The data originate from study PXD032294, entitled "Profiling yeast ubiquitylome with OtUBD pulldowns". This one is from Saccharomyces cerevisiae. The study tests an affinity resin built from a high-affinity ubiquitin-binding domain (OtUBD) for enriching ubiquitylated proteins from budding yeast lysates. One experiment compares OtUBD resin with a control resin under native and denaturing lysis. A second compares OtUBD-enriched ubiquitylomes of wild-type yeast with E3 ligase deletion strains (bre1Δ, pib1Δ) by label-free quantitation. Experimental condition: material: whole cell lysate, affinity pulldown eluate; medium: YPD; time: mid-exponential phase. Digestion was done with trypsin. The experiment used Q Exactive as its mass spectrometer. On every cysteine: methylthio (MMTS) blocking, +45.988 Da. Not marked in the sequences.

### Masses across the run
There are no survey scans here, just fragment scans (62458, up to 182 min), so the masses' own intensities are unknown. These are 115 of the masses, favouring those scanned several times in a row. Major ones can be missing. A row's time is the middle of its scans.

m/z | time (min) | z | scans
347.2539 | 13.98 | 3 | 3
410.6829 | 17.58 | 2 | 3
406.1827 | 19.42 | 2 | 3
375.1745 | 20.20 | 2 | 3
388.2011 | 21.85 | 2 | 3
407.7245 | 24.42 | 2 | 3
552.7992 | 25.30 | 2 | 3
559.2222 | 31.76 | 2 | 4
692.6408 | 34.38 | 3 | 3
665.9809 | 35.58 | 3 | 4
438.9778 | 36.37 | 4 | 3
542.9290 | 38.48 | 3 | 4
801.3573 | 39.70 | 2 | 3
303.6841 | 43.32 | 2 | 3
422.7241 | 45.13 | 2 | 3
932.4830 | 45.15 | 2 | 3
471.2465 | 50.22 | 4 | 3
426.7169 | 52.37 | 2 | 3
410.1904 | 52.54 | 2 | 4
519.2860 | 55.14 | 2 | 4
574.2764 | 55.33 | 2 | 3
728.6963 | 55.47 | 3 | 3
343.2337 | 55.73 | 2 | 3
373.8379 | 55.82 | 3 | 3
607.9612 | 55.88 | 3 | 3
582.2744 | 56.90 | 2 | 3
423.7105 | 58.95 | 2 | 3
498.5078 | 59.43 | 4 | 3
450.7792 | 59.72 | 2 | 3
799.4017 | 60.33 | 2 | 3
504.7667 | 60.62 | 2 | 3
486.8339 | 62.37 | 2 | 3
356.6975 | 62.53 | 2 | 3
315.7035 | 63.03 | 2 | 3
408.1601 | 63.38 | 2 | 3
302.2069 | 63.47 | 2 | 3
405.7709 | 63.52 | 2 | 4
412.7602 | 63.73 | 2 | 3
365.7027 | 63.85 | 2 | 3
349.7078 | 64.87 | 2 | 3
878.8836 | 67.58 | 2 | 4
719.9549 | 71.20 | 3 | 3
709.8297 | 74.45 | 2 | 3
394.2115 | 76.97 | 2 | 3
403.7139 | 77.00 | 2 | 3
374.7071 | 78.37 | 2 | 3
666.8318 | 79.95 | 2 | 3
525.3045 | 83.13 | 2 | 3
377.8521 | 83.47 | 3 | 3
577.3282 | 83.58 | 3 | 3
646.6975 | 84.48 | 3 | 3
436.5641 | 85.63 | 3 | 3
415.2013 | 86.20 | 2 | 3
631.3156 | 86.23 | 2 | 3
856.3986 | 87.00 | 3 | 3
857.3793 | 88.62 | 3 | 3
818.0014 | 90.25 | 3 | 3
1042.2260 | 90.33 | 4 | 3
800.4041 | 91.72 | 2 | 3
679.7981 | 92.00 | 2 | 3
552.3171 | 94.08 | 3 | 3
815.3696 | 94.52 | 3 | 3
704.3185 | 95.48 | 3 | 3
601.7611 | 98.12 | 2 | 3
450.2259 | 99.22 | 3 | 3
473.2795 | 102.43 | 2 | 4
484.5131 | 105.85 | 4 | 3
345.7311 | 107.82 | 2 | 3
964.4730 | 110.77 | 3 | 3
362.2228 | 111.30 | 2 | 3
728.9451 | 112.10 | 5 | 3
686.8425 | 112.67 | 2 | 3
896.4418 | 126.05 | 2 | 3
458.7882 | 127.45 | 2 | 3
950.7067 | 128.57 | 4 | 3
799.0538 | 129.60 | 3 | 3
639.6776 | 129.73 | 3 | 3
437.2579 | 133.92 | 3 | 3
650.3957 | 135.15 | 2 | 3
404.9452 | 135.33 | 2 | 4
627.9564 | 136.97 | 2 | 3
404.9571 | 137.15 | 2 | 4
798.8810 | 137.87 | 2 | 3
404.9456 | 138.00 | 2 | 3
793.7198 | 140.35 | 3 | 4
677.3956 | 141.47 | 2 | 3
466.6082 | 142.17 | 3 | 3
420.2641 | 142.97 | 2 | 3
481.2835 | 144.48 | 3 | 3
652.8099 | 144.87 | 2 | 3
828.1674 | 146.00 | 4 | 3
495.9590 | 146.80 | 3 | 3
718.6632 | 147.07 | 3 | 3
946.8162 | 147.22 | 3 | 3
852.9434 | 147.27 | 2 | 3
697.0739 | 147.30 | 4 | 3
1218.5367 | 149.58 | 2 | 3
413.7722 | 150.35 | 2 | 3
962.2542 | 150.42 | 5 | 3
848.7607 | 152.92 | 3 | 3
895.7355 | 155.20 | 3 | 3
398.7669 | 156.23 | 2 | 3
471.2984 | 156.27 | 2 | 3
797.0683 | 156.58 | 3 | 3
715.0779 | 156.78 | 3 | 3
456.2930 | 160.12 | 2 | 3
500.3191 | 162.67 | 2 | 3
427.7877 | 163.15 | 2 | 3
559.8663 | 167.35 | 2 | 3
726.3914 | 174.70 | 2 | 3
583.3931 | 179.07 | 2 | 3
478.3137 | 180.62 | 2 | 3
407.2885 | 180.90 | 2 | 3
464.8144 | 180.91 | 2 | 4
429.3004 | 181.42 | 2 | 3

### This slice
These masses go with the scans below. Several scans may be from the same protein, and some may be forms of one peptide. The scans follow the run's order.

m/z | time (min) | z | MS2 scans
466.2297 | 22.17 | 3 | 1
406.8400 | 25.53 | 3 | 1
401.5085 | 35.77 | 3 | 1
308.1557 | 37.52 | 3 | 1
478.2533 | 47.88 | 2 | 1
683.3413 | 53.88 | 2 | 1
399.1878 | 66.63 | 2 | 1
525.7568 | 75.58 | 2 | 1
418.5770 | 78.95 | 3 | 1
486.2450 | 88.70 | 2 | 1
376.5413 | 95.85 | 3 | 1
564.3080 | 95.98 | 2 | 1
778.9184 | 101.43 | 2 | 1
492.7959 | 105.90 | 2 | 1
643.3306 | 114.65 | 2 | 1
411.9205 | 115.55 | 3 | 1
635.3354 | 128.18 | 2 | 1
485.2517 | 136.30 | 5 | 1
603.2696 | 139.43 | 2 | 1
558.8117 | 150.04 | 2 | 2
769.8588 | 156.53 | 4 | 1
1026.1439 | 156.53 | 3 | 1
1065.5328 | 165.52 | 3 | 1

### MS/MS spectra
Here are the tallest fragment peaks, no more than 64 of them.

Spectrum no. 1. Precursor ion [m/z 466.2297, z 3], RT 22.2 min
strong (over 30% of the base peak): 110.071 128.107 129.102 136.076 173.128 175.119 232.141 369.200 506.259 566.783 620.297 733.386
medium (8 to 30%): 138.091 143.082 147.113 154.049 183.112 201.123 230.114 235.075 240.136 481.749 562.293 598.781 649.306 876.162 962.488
Match: VTSM[Oxidation]TQLNHHGR (prob. 0.99)
Peaks accounted for: 175.119 y1+, 232.141 y2+, 369.200 y3+, 506.259 y4+, 620.297 y5+, 733.386 y6+, 962.488 y8+, 481.749 y8++, 598.781 y10++, 649.306 y11++, 201.123 b2+, 566.783 y10-CH4SO++, 183.112 b2-H2O+, 173.128 a2+, 230.114 internal TQ, 235.075 internal SM[Oxidation], 110.071 imm(H)

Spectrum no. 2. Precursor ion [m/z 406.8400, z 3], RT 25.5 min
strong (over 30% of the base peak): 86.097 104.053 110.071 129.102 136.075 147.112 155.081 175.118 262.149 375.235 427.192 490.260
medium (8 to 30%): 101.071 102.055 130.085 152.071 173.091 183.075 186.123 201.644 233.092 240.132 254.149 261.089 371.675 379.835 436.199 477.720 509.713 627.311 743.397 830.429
Match: EAM[Oxidation]EDHDLSR (prob. 0.99)
Peaks accounted for: 175.118 y1+, 262.149 y2+, 375.235 y3+, 490.260 y4+, 627.311 y5+, 371.675 y6++, 436.199 y7++, 509.713 y8++, 427.192 y7-H2O++, 183.075 b2-H2O+, 102.055 a1+, 173.091 a2+, 86.097 imm(L/I), 104.053 imm(M), 110.071 imm(H)

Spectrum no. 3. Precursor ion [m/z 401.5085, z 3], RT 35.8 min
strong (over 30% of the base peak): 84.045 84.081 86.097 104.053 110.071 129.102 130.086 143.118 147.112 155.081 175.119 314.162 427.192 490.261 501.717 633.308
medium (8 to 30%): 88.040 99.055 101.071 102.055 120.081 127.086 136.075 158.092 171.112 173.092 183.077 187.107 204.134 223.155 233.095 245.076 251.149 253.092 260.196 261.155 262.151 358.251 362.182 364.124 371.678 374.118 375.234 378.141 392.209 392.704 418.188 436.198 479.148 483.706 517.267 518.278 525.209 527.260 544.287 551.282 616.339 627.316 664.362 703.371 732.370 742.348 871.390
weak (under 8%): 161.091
Relative to scan 2, this peptide measures about 15.99 Da lighter. Recurring here: that scan's y1+, y2+, y3+, y4+, y5+, y6++ and y7++. Shifted by that mass, divided by the ion's charge: scan 2's y8++ to 501.717.
Match: EAMEDHDLSR (prob. 0.99)
Peaks accounted for: 175.119 y1+, 262.151 y2+, 375.234 y3+, 490.261 y4+, 627.316 y5+, 314.162 y5++, 742.348 y6+, 371.678 y6++, 871.390 y7+, 436.198 y7++, 501.717 y8++, 158.092 y1-NH3+, 427.192 y7-H2O++, 183.077 b2-H2O+, 102.055 a1+, 173.092 a2+, 84.045 imm(E-H2O), 86.097 imm(L/I), 88.040 imm(D), 104.053 imm(M), 110.071 imm(H)

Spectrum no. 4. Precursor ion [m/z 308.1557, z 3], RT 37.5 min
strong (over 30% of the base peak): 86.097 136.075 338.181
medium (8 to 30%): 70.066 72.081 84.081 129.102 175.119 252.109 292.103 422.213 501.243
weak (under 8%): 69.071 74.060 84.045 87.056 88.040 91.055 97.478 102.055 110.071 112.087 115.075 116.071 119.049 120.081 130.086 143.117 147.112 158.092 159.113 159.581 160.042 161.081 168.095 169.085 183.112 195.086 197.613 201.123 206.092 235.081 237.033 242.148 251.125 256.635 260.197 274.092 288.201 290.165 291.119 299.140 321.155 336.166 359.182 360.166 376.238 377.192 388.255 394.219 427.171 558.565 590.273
Match: NHGLYYR (prob. 0.95)
Peaks accounted for: 175.119 y1+, 338.181 y2+, 501.243 y3+, 251.125 y3++, 252.109 b2+, 422.213 b4+, 158.092 y1-NH3+, 321.155 y2-NH3+, 161.081 y2-NH3++, 235.081 b2-NH3+, 291.119 b3-H2O+, 292.103 b3-NH3+, 87.056 a1+, 394.219 a4+, 195.086 internal HG, 86.097 imm(L/I), 110.071 imm(H), 112.087 imm(R-NH3), 136.075 imm(Y)

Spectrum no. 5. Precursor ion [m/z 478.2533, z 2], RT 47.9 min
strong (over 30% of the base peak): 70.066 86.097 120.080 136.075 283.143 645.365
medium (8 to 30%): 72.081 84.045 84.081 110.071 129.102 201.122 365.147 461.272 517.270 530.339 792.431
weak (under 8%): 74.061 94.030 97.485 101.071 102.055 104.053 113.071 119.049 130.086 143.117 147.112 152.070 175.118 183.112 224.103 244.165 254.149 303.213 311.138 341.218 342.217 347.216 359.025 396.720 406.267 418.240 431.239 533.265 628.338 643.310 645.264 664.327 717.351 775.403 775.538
Match: YFDNIRK (prob. 0.98)
Peaks accounted for: 147.112 y1+, 303.213 y2+, 530.339 y4+, 645.365 y5+, 792.431 y6+, 396.720 y6++, 311.138 b2+, 129.102 y1-H2O+, 130.086 y1-NH3+, 628.338 y5-NH3+, 775.403 y6-NH3+, 283.143 a2+, 84.081 imm(K-NH3), 86.097 imm(L/I), 120.080 imm(F), 136.075 imm(Y)

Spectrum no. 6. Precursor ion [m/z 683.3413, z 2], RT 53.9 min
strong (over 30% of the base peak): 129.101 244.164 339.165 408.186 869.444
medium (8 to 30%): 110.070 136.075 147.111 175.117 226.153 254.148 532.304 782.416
Match: [Gln->pyro-Glu]-QINSASHSLSNPK (prob. 0.90)
Peaks accounted for: 147.111 y1+, 244.164 y2+, 782.416 y7+, 869.444 y8+, 339.165 b3+, 129.101 y1-H2O+, 226.153 y2-H2O+, 408.186 b4-H2O+, 110.070 imm(H)

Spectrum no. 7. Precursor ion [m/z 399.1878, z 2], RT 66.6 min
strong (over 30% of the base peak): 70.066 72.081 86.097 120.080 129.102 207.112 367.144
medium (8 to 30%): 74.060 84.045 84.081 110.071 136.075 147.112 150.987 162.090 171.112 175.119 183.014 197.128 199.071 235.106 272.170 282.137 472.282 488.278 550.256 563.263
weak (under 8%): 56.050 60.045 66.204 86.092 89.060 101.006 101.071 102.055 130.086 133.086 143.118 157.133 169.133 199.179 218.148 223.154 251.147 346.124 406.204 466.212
Match: FSPVCAK (prob. 0.98)
Peaks accounted for: 147.112 y1+, 218.148 y2+, 367.144 y3+, 466.212 y4+, 563.263 y5+, 282.137 y5++, 235.106 b2+, 129.102 y1-H2O+, 130.086 y1-NH3+, 207.112 a2+, 169.133 internal PV-CO, 197.128 internal PV, 346.124 internal PVC, 60.045 imm(S), 70.066 imm(P), 72.081 imm(V), 84.081 imm(K-NH3), 120.080 imm(F)

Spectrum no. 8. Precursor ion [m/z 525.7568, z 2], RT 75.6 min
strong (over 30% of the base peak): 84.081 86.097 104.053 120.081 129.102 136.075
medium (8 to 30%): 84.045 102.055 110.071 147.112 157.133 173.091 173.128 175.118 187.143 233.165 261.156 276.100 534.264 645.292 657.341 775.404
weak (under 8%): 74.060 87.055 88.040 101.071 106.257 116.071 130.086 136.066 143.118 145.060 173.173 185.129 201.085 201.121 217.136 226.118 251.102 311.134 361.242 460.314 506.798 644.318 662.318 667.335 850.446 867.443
Match: SGMLQSWNK (prob. 0.99)
Peaks accounted for: 147.112 y1+, 261.156 y2+, 534.264 y4+, 662.318 y5+, 775.404 y6+, 145.060 b2+, 276.100 b3+, 129.102 y1-H2O+, 130.086 y1-NH3+, 644.318 y5-H2O+, 645.292 y5-NH3+, 84.045 imm(Q-NH3), 84.081 imm(K-NH3), 86.097 imm(L/I), 87.055 imm(N), 101.071 imm(Q), 104.053 imm(M)

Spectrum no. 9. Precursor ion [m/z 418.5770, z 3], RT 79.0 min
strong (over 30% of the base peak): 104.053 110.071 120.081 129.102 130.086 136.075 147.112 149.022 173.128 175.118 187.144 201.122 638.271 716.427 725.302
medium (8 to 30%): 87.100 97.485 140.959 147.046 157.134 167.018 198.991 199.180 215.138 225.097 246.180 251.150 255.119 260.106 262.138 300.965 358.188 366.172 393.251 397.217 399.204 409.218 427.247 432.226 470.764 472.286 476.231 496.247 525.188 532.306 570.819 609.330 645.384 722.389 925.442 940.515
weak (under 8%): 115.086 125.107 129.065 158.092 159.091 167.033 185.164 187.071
Match: LSISHAIAQSVK (prob. 0.99)
Peaks accounted for: 147.112 y1+, 246.180 y2+, 532.306 y5+, 645.384 y6+, 716.427 y7+, 427.247 y8++, 940.515 y9+, 470.764 y9++, 570.819 y11++, 201.122 b2+, 609.330 b6+, 129.102 y1-H2O+, 130.086 y1-NH3+, 173.128 a2+, 409.218 internal ISHA, 110.071 imm(H)

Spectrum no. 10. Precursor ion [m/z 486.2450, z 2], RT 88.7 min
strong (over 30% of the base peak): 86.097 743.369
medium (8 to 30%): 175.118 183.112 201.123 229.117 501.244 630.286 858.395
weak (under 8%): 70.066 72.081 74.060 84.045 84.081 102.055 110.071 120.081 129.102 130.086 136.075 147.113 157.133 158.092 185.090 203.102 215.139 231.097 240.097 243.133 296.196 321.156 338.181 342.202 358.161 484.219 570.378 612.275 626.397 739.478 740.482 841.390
Match: LDLEYYR (prob. 0.99)
Peaks accounted for: 175.118 y1+, 338.181 y2+, 501.244 y3+, 630.286 y4+, 743.369 y5+, 858.395 y6+, 229.117 b2+, 342.202 b3+, 158.092 y1-NH3+, 321.156 y2-NH3+, 484.219 y3-NH3+, 612.275 y4-H2O+, 201.123 a2+, 215.139 internal LE-CO, 243.133 internal LE, 358.161 internal DLE, 84.045 imm(E-H2O), 86.097 imm(L/I), 102.055 imm(E), 136.075 imm(Y)

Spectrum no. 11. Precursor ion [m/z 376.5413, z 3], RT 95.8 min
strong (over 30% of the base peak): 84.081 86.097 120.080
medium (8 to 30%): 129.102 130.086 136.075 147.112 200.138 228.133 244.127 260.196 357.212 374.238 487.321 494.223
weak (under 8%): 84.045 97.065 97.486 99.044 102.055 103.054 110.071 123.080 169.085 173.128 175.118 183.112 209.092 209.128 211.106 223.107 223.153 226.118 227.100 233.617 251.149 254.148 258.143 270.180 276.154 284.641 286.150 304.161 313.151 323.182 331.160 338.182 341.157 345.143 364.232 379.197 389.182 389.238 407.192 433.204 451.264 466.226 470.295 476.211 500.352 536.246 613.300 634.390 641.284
Match: DKSYFLNLK (prob. 0.99)
Peaks accounted for: 147.112 y1+, 260.196 y2+, 374.238 y3+, 487.321 y4+, 634.390 y5+, 244.127 b2+, 331.160 b3+, 494.223 b4+, 641.284 b5+, 129.102 y1-H2O+, 130.086 y1-NH3+, 357.212 y3-NH3+, 470.295 y4-NH3+, 226.118 b2-H2O+, 227.100 b2-NH3+, 313.151 b3-H2O+, 476.211 b4-H2O+, 466.226 a4+, 200.138 internal LN-CO, 228.133 internal LN, 379.197 internal KSY, 84.081 imm(K-NH3), 86.097 imm(L/I), 120.080 imm(F), 136.075 imm(Y)

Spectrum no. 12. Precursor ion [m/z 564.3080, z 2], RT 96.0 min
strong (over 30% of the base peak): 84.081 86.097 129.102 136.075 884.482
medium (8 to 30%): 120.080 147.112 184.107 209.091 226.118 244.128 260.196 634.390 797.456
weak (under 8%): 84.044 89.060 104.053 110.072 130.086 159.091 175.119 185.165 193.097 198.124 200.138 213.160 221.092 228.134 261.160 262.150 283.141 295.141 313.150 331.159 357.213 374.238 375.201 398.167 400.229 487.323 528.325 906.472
The same neutral mass as scan 11, at another charge and at about the same time. The peaks in common include scan 11's b2+, b3+, y1+, y2+, y3+, y4+ and y5+.
Match: DKSYFLNLK (prob. 0.99)
Peaks accounted for: 147.112 y1+, 260.196 y2+, 374.238 y3+, 487.323 y4+, 634.390 y5+, 797.456 y6+, 884.482 y7+, 244.128 b2+, 331.159 b3+, 129.102 y1-H2O+, 130.086 y1-NH3+, 357.213 y3-NH3+, 226.118 b2-H2O+, 313.150 b3-H2O+, 200.138 internal LN-CO, 228.134 internal LN, 261.160 internal FL, 375.201 internal FLN, 398.167 internal SYF, 84.081 imm(K-NH3), 86.097 imm(L/I), 120.080 imm(F), 136.075 imm(Y)

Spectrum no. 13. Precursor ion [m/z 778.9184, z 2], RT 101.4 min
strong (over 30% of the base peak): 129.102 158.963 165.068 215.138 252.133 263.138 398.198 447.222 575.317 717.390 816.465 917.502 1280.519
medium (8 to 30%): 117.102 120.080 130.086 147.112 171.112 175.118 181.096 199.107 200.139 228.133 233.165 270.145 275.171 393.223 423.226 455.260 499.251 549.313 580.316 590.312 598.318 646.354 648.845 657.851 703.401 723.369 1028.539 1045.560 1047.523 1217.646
Match: ELPTAQTVAAKPSPF (prob. 0.99)
Peaks accounted for: 263.138 y2+, 447.222 y4+, 575.317 y5+, 646.354 y6+, 717.390 y7+, 816.465 y8+, 917.502 y9+, 1045.560 y10+, 1217.646 y12+, 657.851 y13++, 1028.539 y10-NH3+, 648.845 y13-H2O++, 423.226 b4-H2O+, 723.369 b7-H2O+, 215.138 a2+, 171.112 internal VA, 181.096 internal PT-H2O, 199.107 internal PT, 200.139 internal AK, 252.133 internal PTA-H2O, 270.145 internal PTA, 499.251 internal PTAQT, 598.318 internal PTAQTV, 120.080 imm(F)

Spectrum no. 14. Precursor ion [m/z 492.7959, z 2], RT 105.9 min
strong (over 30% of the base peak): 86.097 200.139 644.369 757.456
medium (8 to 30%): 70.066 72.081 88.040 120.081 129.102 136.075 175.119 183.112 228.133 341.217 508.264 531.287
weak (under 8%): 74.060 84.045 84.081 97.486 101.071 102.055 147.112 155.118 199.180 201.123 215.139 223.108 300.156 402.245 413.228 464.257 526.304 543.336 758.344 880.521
Match: NLLLENIR (prob. 0.99)
Peaks accounted for: 175.119 y1+, 402.245 y3+, 531.287 y4+, 644.369 y5+, 757.456 y6+, 228.133 b2+, 341.217 b3+, 200.139 a2+, 84.045 imm(E-H2O), 86.097 imm(L/I), 102.055 imm(E)

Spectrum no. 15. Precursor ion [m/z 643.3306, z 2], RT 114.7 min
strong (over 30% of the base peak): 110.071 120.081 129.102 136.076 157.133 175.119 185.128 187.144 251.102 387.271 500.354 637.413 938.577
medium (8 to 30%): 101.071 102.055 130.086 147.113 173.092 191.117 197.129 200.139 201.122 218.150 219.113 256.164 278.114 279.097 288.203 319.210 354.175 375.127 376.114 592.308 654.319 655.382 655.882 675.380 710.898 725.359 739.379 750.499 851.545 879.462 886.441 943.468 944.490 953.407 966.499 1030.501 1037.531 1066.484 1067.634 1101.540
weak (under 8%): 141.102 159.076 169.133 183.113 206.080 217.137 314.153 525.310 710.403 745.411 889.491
Match: ALASGFFM[Oxidation]QVAK (prob. 0.90)
Peaks accounted for: 147.113 y1+, 218.150 y2+, 592.308 y5+, 739.379 y6+, 886.441 y7+, 943.468 y8+, 1030.501 y9+, 1101.540 y10+, 185.128 b2+, 256.164 b3+, 129.102 y1-H2O+, 130.086 y1-NH3+, 200.139 y2-H2O+, 201.122 y2-NH3+, 675.380 y6-CH4SO+, 966.499 y9-CH4SO+, 157.133 a2+, 101.071 imm(Q), 120.081 imm(F)

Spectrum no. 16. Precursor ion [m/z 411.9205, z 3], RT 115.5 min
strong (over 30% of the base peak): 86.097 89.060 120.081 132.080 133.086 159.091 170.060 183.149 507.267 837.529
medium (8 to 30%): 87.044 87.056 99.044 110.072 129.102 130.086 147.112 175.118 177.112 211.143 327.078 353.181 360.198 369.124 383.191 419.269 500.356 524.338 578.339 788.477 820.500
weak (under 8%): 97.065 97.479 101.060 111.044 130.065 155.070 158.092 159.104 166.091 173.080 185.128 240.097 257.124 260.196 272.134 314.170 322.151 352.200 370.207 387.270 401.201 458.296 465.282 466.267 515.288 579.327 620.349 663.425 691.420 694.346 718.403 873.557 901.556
Match: WPLPRPINLK (prob. 0.90)
Peaks accounted for: 147.112 y1+, 260.196 y2+, 837.529 y7+, 419.269 y7++, 524.338 y9++, 129.102 y1-H2O+, 130.086 y1-NH3+, 820.500 y7-NH3+, 578.339 internal PRPIN, 691.420 internal PRPINL, 86.097 imm(L/I), 87.056 imm(N), 159.091 imm(W)
Looks chimeric with: LAELSPIFANR (3+), giving 175.118 y1+, 185.128 b2+, 314.170 b3+, 360.198 y3+, 507.267 y4+, 620.349 y5+

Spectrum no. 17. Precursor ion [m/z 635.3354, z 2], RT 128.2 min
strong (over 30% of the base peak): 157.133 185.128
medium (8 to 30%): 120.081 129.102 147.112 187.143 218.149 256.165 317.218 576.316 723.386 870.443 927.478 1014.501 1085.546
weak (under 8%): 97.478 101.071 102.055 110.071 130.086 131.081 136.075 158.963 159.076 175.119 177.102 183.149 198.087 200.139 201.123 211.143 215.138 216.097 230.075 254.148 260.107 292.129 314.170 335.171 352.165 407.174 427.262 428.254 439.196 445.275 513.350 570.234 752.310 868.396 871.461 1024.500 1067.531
Compared with scan 15, the neutral mass is about 15.99 Da lighter. Shared peaks include that scan's b2+, b3+, y1+ and y2+. Moved by the same mass: that scan's y5+ to 576.316, y6+ to 723.386, y7+ to 870.443, y8+ to 927.478, y9+ to 1014.501.
Match: ALASGFFMQVAK (prob. 0.99)
Peaks accounted for: 147.112 y1+, 218.149 y2+, 317.218 y3+, 445.275 y4+, 576.316 y5+, 723.386 y6+, 870.443 y7+, 927.478 y8+, 1014.501 y9+, 1085.546 y10+, 185.128 b2+, 256.165 b3+, 129.102 y1-H2O+, 130.086 y1-NH3+, 200.139 y2-H2O+, 201.123 y2-NH3+, 428.254 y4-NH3+, 1067.531 y10-H2O+, 157.133 a2+, 131.081 internal AS-CO, 159.076 internal AS, 198.087 internal ASG-H2O, 216.097 internal ASG, 260.107 internal MQ, 292.129 internal SGF, 352.165 internal GFF, 407.174 internal FMQ, 439.196 internal SGFF, 101.071 imm(Q), 120.081 imm(F)

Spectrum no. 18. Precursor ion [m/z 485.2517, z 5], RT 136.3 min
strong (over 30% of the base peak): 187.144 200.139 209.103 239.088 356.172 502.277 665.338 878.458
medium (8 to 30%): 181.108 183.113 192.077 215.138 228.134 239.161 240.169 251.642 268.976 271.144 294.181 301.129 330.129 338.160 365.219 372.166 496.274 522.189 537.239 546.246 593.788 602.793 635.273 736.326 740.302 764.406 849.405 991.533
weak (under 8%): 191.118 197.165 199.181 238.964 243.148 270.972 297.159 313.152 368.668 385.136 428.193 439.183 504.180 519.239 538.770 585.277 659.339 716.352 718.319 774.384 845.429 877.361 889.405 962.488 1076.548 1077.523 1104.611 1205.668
Match: NIFAHPDGDHITLLNVYHAFK (prob. 0.99)
Peaks accounted for: 294.181 y2+, 365.219 y3+, 183.113 y3++, 502.277 y4+, 251.642 y4++, 665.338 y5+, 764.406 y6+, 878.458 y7+, 991.533 y8+, 496.274 y8++, 1104.611 y9+, 1205.668 y10+, 228.134 b2+, 716.352 b13++, 200.139 a2+, 181.108 internal AH-CO, 187.144 internal IT-CO, 209.103 internal AH, 215.138 internal IT, 301.129 internal YH, 356.172 internal FAH, 372.166 internal YHA, 385.136 internal PDGD, 635.273 internal PDGDHI

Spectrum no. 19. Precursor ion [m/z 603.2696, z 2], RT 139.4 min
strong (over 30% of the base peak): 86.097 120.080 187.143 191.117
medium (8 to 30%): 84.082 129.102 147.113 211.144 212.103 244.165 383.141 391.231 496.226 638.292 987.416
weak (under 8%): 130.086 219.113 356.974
Match: AFSDFAAICSK (prob. 0.99)
Peaks accounted for: 147.113 y1+, 383.141 y3+, 496.226 y4+, 219.113 b2+, 129.102 y1-H2O+, 130.086 y1-NH3+, 191.117 a2+, 84.082 imm(K-NH3), 86.097 imm(L/I), 120.080 imm(F)

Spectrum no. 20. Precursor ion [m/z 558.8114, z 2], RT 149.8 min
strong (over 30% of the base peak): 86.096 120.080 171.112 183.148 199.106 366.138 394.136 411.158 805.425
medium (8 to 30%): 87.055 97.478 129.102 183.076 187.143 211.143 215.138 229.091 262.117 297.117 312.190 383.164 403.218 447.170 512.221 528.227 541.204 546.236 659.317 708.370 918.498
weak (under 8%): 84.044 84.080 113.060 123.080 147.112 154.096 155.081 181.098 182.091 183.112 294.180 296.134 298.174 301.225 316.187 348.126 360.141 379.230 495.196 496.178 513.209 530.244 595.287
Match: TPLPLCSVIK (prob. 0.99)
Peaks accounted for: 147.112 y1+, 595.287 y5+, 708.370 y6+, 805.425 y7+, 403.218 y7++, 918.498 y8+, 199.106 b2+, 312.190 b3+, 129.102 y1-H2O+, 181.098 b2-H2O+, 294.180 b3-H2O+, 171.112 a2+, 360.141 internal PLC, 447.170 internal PLCS, 546.236 internal PLCSV, 659.317 internal PLCSVI, 84.080 imm(K-NH3), 86.096 imm(L/I)

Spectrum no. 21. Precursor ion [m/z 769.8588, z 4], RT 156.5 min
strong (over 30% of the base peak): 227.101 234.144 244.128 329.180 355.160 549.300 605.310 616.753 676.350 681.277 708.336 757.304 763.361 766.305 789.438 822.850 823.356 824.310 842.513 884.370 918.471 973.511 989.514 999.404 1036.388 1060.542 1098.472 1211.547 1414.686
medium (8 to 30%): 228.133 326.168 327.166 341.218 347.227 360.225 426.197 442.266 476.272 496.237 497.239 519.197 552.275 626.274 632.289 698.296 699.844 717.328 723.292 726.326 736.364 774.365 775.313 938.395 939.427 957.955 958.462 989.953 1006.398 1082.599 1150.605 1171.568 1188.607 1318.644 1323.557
Match: RFSS[Phospho]EHPDPVETSIPEQAAEIAEELSK (prob. 0.60) or RFS[Phospho]SEHPDPVETSIPEQAAEIAEELSK (prob. 0.35)
Peaks accounted for under the best match: 234.144 y2+, 347.227 y3+, 476.272 y4+, 605.310 y5+, 676.350 y6+, 789.438 y7+, 918.471 y8+, 989.514 y9+, 1060.542 y10+, 1188.607 y11+, 1414.686 y13+, 824.310 b6+, 1036.388 b8+, 616.753 b10++, 681.277 b11++, 775.313 b13++, 1171.568 y11-NH3+, 726.326 b6-H3PO4+, 938.395 b8-H3PO4+, 632.289 b11-H3PO4++, 723.292 b12-NH3++, 766.305 b13-H2O++, 822.850 b14-H2O++, 823.356 b14-NH3++, 227.101 internal PE, 326.168 internal PVE, 355.160 internal PEQ, 426.197 internal PEQA, 626.274 internal PEQAAE

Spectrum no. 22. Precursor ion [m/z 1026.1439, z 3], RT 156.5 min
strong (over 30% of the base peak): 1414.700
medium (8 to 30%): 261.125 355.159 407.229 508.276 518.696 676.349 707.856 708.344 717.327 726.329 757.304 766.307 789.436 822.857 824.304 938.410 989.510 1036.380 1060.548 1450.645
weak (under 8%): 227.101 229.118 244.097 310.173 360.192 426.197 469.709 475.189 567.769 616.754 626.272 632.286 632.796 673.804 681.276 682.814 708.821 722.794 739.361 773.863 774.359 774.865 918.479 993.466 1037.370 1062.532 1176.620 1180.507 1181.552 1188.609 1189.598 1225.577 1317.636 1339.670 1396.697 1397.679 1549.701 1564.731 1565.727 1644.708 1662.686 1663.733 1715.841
Match: RFSS[Phospho]EHPDPVETSIPEQAAEIAEELSK (prob. 0.50) or RFS[Phospho]SEHPDPVETSIPEQAAEIAEELSK (prob. 0.45)
Peaks accounted for under the best match: 676.349 y6+, 789.436 y7+, 918.479 y8+, 989.510 y9+, 1060.548 y10+, 1188.609 y11+, 1317.636 y12+, 1414.700 y13+, 707.856 y13++, 1715.841 y16+, 824.304 b6+, 1036.380 b8+, 518.696 b8++, 616.754 b10++, 681.276 b11++, 1662.686 b14+, 1396.697 y13-H2O+, 1397.679 y13-NH3+, 726.329 b6-H3PO4+, 938.410 b8-H3PO4+, 469.709 b8-H3PO4++, 567.769 b10-H3PO4++, 632.286 b11-H3PO4++, 682.814 b12-H3PO4++, 722.794 b12-H2O++, 766.307 b13-H2O++, 1564.731 b14-H3PO4+, 1644.708 b14-H2O+, 822.857 b14-H2O++, 993.466 precursor-H3PO4+++, 227.101 internal PE, 229.118 internal VE, 355.159 internal PEQ, 426.197 internal PEQA, 626.272 internal PEQAAE, 1565.727 b14-H3PO4+ M+1

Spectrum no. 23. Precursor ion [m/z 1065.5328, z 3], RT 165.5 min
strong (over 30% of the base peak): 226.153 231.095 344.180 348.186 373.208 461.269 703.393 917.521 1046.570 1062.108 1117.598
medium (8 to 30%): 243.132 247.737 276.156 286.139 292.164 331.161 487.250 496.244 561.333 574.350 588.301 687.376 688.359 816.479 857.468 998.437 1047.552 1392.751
Match: TELIESEQFFKDTYAFQAETIELLNSK (prob. 0.90)
Peaks accounted for: 348.186 y3+, 461.269 y4+, 574.350 y5+, 703.393 y6+, 816.479 y7+, 917.521 y8+, 1046.570 y9+, 1117.598 y10+, 1392.751 y12+, 231.095 b2+, 344.180 b3+, 331.161 y3-NH3+, 688.359 y12-NH3++, 243.132 internal EL

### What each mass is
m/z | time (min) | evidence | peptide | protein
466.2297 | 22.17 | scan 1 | VTSM[Oxidation]TQLNHHGR | KRE6
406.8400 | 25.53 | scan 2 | EAM[Oxidation]EDHDLSR | PRP43
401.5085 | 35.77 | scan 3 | EAMEDHDLSR | PRP43
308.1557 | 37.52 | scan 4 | NHGLYYR | KRE6
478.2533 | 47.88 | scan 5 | YFDNIRK | PRP43
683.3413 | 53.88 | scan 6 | [Gln->pyro-Glu]-QINSASHSLSNPK | STE20
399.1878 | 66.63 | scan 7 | FSPVCAK | BCH1
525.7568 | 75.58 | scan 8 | SGMLQSWNK | KRE6
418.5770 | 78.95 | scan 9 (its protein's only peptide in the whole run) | LSISHAIAQSVK | RMD1 (rests on one peptide)
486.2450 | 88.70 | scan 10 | LDLEYYR | PHO90
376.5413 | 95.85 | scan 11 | DKSYFLNLK | GET4
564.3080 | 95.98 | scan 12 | DKSYFLNLK | GET4
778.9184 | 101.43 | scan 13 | ELPTAQTVAAKPSPF | PHO90
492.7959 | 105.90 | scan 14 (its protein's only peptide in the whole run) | NLLLENIR | BOR1 (rests on one peptide)
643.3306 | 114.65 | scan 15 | ALASGFFM[Oxidation]QVAK | PRP43
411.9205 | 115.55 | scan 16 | WPLPRPINLK | PHO90
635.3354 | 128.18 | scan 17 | ALASGFFMQVAK | PRP43
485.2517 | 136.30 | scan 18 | NIFAHPDGDHITLLNVYHAFK | PRP43
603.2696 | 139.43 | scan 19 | AFSDFAAICSK | CHS7
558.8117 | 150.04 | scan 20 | TPLPLCSVIK | CHS7
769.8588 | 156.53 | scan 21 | RFSS[Phospho]EHPDPVETSIPEQAAEIAEELSK (site uncertain) | PRP43
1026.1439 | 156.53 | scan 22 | RFSS[Phospho]EHPDPVETSIPEQAAEIAEELSK (site uncertain) | PRP43
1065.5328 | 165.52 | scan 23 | TELIESEQFFKDTYAFQAETIELLNSK | PHO90

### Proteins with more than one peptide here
- Scans 1, 4 and 8: 3 peptides of Beta-glucan synthesis-associated protein KRE6 (KRE6, P32486). These scans cover residues 162-173 and 386-401 of its 720 residues.
- Scans 2, 3, 5, 15, 17, 18, 21 and 22: 5 peptides of Pre-mRNA-splicing factor ATP-dependent RNA helicase PRP43 (PRP43, P53131). These scans cover residues 6-32, 199-208, 570-590 and 644-662 of its 767 residues.
- Scans 10, 13, 16 and 23: 4 peptides of Low-affinity phosphate transporter PHO90 (PHO90, P39535). These scans cover residues 90-104, 284-310 and 380-396 of its 881 residues.
- Scans 19 and 20: 2 peptides of Chitin synthase export chaperone (CHS7, P38843). These scans cover residues 2-22 of its 316 residues.